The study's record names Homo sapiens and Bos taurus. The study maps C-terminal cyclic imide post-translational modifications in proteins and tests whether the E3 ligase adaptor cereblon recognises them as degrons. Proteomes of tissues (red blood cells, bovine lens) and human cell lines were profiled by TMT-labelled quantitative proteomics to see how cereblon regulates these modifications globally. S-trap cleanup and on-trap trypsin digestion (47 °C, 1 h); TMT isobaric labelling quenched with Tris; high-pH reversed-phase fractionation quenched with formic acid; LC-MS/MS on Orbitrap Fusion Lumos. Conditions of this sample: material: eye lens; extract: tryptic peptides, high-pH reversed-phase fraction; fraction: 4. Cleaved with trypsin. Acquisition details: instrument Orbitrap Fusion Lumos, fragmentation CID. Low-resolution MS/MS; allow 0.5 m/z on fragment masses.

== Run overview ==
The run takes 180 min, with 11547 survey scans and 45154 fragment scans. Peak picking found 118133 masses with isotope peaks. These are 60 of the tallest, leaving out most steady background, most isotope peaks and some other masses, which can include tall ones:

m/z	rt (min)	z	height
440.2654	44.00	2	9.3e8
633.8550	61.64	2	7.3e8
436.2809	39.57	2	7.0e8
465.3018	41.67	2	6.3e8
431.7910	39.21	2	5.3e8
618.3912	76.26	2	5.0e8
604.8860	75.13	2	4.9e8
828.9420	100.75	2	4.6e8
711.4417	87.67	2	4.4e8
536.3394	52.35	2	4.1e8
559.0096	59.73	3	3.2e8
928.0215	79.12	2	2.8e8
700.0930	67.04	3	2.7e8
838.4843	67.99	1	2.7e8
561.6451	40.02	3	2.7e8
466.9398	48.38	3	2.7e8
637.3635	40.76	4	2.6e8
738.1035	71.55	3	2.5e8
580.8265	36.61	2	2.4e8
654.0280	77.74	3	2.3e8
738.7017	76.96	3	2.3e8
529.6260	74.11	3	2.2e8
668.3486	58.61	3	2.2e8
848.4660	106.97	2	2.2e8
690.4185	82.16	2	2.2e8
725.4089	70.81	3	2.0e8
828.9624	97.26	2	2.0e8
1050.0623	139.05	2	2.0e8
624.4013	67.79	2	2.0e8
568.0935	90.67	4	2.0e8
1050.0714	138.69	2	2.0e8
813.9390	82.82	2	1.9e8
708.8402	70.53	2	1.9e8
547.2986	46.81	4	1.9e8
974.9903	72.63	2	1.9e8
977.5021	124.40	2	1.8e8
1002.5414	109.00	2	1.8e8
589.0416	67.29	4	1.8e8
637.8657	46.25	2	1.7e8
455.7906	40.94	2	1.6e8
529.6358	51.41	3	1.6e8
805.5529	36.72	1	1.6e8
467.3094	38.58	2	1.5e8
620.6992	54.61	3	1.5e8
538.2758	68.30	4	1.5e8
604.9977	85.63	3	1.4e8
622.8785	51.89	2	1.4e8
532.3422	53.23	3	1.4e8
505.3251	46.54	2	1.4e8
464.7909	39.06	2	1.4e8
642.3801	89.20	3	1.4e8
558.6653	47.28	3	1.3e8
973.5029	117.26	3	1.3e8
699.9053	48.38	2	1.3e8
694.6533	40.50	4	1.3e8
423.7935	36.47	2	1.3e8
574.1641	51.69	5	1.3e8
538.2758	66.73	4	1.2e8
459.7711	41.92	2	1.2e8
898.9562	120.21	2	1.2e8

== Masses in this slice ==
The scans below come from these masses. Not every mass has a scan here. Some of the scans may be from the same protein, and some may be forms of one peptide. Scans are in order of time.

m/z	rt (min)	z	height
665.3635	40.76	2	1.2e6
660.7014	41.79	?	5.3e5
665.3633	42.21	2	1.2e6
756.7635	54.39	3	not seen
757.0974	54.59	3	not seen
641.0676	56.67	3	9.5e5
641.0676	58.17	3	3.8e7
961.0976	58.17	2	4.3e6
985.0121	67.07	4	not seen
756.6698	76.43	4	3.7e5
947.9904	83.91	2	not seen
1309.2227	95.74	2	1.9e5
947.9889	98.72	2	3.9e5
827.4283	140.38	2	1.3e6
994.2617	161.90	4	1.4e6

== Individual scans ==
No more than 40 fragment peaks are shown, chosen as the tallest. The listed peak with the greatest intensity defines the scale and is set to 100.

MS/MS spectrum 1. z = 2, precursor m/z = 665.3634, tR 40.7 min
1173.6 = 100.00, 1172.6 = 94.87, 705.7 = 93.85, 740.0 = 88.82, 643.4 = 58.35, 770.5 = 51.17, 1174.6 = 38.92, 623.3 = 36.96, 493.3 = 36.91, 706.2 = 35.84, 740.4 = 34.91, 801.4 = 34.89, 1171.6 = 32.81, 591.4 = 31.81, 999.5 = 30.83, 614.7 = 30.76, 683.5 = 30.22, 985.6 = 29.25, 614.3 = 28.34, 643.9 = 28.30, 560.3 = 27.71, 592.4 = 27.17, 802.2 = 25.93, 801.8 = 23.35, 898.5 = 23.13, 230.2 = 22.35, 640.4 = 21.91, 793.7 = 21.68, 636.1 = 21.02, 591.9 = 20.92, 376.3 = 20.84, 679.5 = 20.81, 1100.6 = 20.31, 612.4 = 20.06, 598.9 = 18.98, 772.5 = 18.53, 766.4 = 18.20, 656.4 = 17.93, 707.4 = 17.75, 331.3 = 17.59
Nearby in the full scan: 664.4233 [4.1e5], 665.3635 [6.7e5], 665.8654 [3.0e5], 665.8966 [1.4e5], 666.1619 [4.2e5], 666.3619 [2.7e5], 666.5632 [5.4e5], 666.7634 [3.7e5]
Possible peptides:
1. (tmt)-TTQFSC(cam)K(tmt) [0.90]
Assignments: b1 331.3; y1 376.3; b3 560.3; y3 623.3; p-H2O 2+ 656.4; a5 766.4; y4 770.5; y5 898.5; y6 999.5

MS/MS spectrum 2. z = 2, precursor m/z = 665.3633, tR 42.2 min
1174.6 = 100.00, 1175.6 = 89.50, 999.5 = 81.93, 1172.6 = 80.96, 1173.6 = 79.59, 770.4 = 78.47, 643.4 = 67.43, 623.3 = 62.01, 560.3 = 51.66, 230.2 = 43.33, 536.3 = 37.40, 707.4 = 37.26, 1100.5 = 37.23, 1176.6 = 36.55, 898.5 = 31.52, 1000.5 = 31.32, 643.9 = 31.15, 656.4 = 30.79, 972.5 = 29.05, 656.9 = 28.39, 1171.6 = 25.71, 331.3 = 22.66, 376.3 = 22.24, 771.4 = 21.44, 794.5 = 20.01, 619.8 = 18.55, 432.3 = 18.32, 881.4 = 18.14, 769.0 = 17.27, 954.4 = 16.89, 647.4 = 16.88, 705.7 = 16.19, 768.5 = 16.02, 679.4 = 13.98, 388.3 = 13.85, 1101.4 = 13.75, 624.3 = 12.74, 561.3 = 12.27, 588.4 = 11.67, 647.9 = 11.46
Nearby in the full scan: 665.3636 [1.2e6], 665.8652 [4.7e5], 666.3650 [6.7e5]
The same precursor as scan 1, but 2 min later. Shared peaks include that scan's b1, b3, y1, y3, y4, y5 and y6.
Possible peptides:
1. (tmt)-TTQFSC(cam)K(tmt) [0.99]
Assignments: b1 331.3; y1 376.3; b2 432.3; y2 536.3; b3 560.3; b3 M+1 561.3; y3 623.3; y3 M+1 624.3; p-H2O 2+ 656.4; a4 679.4; b4 707.4; y4 770.4; y4 M+1 771.4; b5 794.5; y5-NH3 881.4; y5 898.5; b6 954.4; y6 999.5; y6 M+1 1000.5

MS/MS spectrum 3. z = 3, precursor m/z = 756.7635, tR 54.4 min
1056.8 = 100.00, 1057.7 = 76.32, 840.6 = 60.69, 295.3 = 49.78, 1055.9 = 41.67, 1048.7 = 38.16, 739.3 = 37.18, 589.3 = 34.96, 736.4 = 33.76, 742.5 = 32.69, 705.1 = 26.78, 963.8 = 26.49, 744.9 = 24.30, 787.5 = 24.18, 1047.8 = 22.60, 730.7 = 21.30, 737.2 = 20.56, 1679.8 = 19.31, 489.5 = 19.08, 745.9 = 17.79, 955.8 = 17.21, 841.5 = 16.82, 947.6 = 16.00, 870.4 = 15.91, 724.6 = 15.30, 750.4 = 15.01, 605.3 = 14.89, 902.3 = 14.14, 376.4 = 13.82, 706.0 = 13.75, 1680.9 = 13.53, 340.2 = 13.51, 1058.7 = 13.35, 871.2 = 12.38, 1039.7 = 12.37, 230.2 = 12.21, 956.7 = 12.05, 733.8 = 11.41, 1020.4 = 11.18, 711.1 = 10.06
Possible peptides:
1. (tmt)-LGEK(tmt)FEETTADGRK(tmt) [0.90]
Assignments: y3 2+ 295.3; y1 376.4; y7 2+ 489.5; y3 589.3; b11 2+ 840.6; y11 2+ 870.4; y13 2+ 963.8; b11 1679.8; b11 M+1 1680.9

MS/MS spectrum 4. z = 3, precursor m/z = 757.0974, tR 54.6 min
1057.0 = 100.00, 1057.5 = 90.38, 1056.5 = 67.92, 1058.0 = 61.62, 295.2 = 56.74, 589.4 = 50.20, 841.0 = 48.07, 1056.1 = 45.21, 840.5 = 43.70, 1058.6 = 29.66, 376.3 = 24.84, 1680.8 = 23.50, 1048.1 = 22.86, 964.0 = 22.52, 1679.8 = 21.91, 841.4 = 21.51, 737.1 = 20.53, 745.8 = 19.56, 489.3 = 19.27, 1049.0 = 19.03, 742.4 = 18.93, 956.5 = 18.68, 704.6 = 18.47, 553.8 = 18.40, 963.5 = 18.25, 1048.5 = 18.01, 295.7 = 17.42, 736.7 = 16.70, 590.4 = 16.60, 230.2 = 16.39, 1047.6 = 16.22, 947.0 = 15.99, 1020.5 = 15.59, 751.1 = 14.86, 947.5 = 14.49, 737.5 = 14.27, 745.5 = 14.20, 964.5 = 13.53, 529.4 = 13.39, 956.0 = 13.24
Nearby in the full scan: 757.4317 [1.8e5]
Possible peptides:
1. (tmt)-LGEK(tmt)FEETTADGRK(tmt) with an M+1 precursor [0.99]
Assignments: y3 2+ 295.2; y1 376.3; y7 2+ 489.3; b3 529.4; y8 2+ 553.8; y3 589.4; y3 M+1 590.4; y4 704.6; p-H2O 3+ 751.1; b11 2+ 840.5; b13 2+ 947.0; y13 2+ 964.0; b11 1679.8; b11 M+1 1680.8

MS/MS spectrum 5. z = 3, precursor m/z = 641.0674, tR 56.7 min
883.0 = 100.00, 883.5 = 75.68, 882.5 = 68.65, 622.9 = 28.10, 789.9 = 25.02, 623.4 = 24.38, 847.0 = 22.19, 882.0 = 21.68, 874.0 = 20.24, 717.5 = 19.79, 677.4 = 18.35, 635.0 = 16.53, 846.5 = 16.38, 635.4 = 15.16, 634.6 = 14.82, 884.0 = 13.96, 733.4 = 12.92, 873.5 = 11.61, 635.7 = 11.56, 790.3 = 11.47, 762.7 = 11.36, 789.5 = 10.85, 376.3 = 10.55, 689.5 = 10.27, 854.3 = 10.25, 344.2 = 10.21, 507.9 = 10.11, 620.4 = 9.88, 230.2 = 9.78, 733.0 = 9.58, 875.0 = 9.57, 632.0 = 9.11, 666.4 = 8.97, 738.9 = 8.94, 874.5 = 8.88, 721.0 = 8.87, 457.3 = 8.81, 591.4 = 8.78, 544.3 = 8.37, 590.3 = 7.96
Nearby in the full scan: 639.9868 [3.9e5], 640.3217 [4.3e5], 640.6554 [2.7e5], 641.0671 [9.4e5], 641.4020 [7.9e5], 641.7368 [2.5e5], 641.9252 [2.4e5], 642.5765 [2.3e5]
Possible peptides:
1. (tmt)-NLSIK(tmt)TESTLK(tmt) [0.99]
Assignments: b1 344.2; y1 376.3; b2 457.3; b5 2+ 507.9; b3 544.3; y3 590.3; b7 2+ 622.9; p-H2O 3+ 635.4; b8 2+ 666.4; y4 677.4; y8 2+ 689.5; y9 2+ 733.4; y10 2+ 789.9

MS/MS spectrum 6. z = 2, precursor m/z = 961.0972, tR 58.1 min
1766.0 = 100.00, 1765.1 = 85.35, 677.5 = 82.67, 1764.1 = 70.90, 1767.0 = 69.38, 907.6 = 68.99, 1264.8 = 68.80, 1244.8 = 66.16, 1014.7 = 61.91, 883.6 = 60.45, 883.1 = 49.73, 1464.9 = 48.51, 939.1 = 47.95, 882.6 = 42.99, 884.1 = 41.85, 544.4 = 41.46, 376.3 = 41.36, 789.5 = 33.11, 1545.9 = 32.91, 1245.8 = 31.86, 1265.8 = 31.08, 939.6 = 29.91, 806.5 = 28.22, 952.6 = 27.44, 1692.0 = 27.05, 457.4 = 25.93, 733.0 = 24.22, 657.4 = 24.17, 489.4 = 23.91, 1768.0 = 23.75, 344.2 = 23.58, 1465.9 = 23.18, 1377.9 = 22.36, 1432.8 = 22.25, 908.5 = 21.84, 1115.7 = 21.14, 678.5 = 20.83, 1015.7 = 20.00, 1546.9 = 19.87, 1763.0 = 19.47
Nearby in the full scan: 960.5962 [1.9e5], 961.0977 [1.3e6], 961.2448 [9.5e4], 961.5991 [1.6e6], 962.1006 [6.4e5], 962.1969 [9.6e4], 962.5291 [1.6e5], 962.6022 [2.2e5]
The same neutral mass as scan 5, at another charge. Recurring here: that scan's b1, b2, b3, y1, y4 and y9 2+.
Possible peptides:
1. (tmt)-NLSIK(tmt)TESTLK(tmt) [0.99]
Assignments: b1 344.2; y1 376.3; b2 457.4; y2 489.4; b3 544.4; b4 657.4; y4 677.5; y4 M+1 678.5; y9 2+ 733.0; y10 2+ or y5-NH3 789.5; y5 806.5; y6 907.6; y6 M+1 908.5; b5 1014.7; b5 M+1 1015.7; b6 1115.7; b7 1244.8; b7 M+1 1245.8; y7 1264.8; y7 M+1 1265.8; y8 1377.9; b9 1432.8; y9 1464.9; y9 M+1 1465.9; b10 1545.9; b10 M+1 1546.9

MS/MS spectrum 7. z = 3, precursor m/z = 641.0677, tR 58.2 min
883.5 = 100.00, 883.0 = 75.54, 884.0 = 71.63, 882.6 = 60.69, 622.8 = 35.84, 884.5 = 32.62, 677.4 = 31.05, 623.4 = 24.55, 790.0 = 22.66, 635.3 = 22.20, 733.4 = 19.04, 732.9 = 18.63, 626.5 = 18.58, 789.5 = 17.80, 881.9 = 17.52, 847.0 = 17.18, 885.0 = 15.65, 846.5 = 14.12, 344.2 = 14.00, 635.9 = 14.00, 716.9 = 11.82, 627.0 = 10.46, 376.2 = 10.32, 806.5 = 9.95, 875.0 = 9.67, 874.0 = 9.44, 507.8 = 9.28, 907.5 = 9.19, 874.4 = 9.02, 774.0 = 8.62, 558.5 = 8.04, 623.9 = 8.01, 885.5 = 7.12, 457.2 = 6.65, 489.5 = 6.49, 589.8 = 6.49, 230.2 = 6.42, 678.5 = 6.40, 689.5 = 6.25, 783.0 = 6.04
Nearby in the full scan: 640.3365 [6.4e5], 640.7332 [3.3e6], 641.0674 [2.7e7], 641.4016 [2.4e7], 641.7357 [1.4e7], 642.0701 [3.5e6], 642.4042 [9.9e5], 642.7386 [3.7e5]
Same precursor as scan 5, but 2 min later. Shared peaks include scan 5's b2, b5 2+, b7 2+, y1, y4, y8 2+, y9 2+ and y10 2+.
Possible peptides:
1. (tmt)-NLSIK(tmt)TESTLK(tmt) [0.99]
Assignments: b1 344.2; y1 376.2; b2 457.2; y2 489.5; b5 2+ 507.8; b6 2+ 558.5; b7 2+ 622.8; p-H2O 3+ 635.3; y4 677.4; y4 M+1 678.5; y8 2+ 689.5; b9 2+ 716.9; y9 2+ 733.4; b10 2+ 774.0; y10 2+ 790.0; y5 806.5; y6 907.5

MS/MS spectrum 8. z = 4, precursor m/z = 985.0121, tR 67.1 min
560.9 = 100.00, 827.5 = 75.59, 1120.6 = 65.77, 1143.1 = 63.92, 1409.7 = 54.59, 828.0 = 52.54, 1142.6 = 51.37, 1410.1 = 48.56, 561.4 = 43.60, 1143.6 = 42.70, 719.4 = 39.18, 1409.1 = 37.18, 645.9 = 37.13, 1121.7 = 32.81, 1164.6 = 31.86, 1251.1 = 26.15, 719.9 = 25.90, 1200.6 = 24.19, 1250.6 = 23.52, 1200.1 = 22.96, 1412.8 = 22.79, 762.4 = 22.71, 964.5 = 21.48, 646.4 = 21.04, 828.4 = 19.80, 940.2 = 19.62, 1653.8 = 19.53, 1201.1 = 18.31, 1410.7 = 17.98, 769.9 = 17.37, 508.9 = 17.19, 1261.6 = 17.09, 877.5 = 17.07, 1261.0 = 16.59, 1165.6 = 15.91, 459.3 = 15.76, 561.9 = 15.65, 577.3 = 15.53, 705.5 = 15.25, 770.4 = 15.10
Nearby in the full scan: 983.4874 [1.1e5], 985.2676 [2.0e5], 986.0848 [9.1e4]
Possible peptides:
1. (tmt)-K(tmt)TQTVC(cam)NFTDGALVQHQEWDGK(tmt)ESTITR [0.90]
Assignments: b4 2+ 459.3; b5 2+ 508.9; y8 2+ 560.9; y5 577.3; b7 2+ 645.9; b8 2+ or y16 3+ 719.4; y18 3+ 762.4; b9 2+ 769.9; b10 2+ 827.5; b20 3+ 940.2; y8 1120.6; y8 M+1 1121.7; y18 2+ 1143.1; y19 2+ 1200.6; y20 2+ 1251.1; b20 2+ 1409.7; b10 1653.8

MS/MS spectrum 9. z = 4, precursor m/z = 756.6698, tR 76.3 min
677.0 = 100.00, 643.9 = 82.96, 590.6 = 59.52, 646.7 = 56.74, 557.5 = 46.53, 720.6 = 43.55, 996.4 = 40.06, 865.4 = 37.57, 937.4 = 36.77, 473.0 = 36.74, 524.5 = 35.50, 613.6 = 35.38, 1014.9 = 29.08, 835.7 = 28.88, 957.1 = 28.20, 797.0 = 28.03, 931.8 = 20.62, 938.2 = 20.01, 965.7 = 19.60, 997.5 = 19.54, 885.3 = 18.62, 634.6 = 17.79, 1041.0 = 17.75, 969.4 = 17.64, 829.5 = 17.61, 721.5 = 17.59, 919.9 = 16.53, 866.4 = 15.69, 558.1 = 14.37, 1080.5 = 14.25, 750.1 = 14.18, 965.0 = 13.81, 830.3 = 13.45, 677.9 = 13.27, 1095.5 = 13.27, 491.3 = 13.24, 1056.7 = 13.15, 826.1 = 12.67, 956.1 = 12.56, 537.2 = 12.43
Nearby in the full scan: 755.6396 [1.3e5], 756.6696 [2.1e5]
Possible peptides:
1. (tmt)-K(tmt)LEDGK(tmt)LVVVC(cam)VMN(deam)NVTC(cam)TR [0.80]
2. (tmt)-K(tmt)LEDGK(tmt)LVVVC(cam)VMNN(deam)VTC(cam)TR [0.15]
Too few site-determining ions to place the modification firmly.
Assignments, assuming the first: b4 2+ 473.0; y4 537.2; b10 3+ 590.6; b11 3+ 643.9; b12 3+ 677.0; b13 3+ 720.6; b15 3+ 797.0; b3 829.5; b9 2+ 835.7; y7 865.4; y7 M+1 866.4; b10 2+ 885.3; b11-H2O 2+ 956.1; b11 2+ 965.0; y8 996.4; y8 M+1 997.5; b12 2+ 1014.9; y16 2+ 1041.0; b13 2+ 1080.5; y9 1095.5

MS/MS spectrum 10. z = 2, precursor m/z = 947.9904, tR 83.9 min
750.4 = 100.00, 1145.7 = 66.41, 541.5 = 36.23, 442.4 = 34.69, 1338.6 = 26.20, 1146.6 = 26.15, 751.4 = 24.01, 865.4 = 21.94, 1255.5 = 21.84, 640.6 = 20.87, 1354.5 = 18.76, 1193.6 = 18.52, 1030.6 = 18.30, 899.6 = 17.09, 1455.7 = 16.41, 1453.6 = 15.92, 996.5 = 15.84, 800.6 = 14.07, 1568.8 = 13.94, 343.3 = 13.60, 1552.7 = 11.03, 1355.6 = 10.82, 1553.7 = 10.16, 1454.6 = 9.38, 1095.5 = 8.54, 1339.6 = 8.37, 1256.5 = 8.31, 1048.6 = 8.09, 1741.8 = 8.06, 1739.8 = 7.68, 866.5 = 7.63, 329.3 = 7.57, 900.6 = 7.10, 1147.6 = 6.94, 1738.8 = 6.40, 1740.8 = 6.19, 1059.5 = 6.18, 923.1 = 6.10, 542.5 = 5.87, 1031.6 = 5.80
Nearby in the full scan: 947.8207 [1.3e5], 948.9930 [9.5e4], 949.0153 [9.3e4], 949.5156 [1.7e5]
Possible peptides:
1. (tmt)-LVVVC(cam)VMN(deam)NVTC(cam)TR [0.98]
Assignments: b1 343.3; b2 442.4; b3 541.5; b3 M+1 542.5; b4 640.6; y6 750.4; y6 M+1 751.4; b5 800.6; y7 865.4; y7 M+1 866.5; b6 899.6; b6 M+1 900.6; y8 996.5; b7 1030.6; b7 M+1 1031.6; y9 1095.5; b8 1145.7; b8 M+1 1146.6; y10 1255.5; y10 M+1 1256.5; y11 1354.5; y11 M+1 1355.6; y12 1453.6; y12 M+1 1454.6; y13 1552.7; y13 M+1 1553.7

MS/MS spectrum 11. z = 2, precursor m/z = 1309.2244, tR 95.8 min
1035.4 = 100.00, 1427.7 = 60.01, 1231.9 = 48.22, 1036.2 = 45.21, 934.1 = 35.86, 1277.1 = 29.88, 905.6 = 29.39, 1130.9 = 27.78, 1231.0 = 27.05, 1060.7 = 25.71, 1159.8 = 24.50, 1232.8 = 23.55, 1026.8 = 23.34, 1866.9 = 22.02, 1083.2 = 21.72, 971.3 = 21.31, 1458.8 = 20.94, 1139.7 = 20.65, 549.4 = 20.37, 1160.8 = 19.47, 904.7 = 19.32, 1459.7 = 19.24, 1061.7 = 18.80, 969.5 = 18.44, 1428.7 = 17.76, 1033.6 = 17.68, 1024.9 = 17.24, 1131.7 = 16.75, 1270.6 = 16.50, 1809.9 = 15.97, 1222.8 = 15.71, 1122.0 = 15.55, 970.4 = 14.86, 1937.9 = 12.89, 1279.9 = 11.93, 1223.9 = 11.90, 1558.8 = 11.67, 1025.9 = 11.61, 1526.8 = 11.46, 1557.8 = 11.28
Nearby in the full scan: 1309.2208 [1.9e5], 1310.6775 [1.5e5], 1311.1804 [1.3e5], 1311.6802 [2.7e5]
Possible peptides:
1. (tmt)-GFDEYMK(tmt)EVGVGMALRK(tmt) [0.90]
Assignments: b3 549.4; y6 904.7; y14 2+ 1035.4; y8 1060.7; y8 M+1 1061.7; b16 2+ 1122.0; y9 1159.8; y9 M+1 1160.8; b8 1458.8; b8 M+1 1459.7; b9 1557.8; b9 M+1 1558.8

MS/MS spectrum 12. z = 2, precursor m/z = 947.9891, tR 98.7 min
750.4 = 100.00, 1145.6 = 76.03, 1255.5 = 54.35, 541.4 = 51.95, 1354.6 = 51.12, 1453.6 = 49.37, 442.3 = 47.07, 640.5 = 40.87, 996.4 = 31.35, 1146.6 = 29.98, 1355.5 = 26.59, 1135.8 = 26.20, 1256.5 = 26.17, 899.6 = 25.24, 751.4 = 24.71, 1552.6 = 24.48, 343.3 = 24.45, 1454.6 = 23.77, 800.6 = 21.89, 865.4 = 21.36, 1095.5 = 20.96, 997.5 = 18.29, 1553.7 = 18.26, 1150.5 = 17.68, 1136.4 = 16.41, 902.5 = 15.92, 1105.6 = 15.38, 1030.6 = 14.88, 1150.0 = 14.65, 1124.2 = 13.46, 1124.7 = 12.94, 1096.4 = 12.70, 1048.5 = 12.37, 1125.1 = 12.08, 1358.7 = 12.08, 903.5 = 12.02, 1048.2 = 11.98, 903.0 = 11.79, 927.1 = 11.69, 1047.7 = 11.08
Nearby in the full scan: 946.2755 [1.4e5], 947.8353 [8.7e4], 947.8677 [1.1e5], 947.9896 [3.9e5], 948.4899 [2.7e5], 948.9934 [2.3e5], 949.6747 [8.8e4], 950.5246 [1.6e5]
The same precursor as scan 10, but 15 min later. Recurring here: that scan's y6, y7, y8, y9, y10, y11, y12 and y13.
Possible peptides:
1. (tmt)-LVVVC(cam)VMN(deam)NVTC(cam)TR [0.98]
Assignments: b1 343.3; b2 442.3; b3 541.4; b4 640.5; y6 750.4; y6 M+1 751.4; b5 800.6; y7 865.4; b6 899.6; y8 996.4; y8 M+1 997.5; b7 1030.6; y9 1095.5; y9 M+1 1096.4; b8 1145.6; b8 M+1 1146.6; y10 1255.5; y10 M+1 1256.5; y11 1354.6; y11 M+1 1355.5; b10 1358.7; y12 1453.6; y12 M+1 1454.6; y13 1552.6; y13 M+1 1553.7

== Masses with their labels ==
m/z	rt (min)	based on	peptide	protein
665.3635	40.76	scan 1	(tmt)-TTQFSC(cam)K(tmt)	FABP5
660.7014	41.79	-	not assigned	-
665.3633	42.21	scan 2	(tmt)-TTQFSC(cam)K(tmt)	FABP5
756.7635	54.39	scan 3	(tmt)-LGEK(tmt)FEETTADGRK(tmt)	FABP5
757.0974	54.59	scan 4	(tmt)-LGEK(tmt)FEETTADGRK(tmt) with an M+1 precursor	FABP5
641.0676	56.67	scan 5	(tmt)-NLSIK(tmt)TESTLK(tmt)	FABP5
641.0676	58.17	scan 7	(tmt)-NLSIK(tmt)TESTLK(tmt)	FABP5
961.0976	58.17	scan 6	(tmt)-NLSIK(tmt)TESTLK(tmt)	FABP5
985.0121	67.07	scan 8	(tmt)-K(tmt)TQTVC(cam)NFTDGALVQHQEWDGK(tmt)ESTITR	FABP5
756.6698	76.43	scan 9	(tmt)-K(tmt)LEDGK(tmt)LVVVC(cam)VMN(deam)NVTC(cam)TR (site uncertain)	FABP5
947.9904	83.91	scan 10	(tmt)-LVVVC(cam)VMN(deam)NVTC(cam)TR	FABP5
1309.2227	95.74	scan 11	(tmt)-GFDEYMK(tmt)EVGVGMALRK(tmt)	FABP5
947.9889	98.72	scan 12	(tmt)-LVVVC(cam)VMN(deam)NVTC(cam)TR	FABP5
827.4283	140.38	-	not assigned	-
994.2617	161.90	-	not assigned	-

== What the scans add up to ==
- Scans 1, 2, 3, 4, 5, 6, 7, 8, 9, 10, 11 and 12: 7 peptides of Fatty acid-binding protein 5 (FABP5, P55052). These scans cover residues 18-34 and 51-129 of its 135 residues.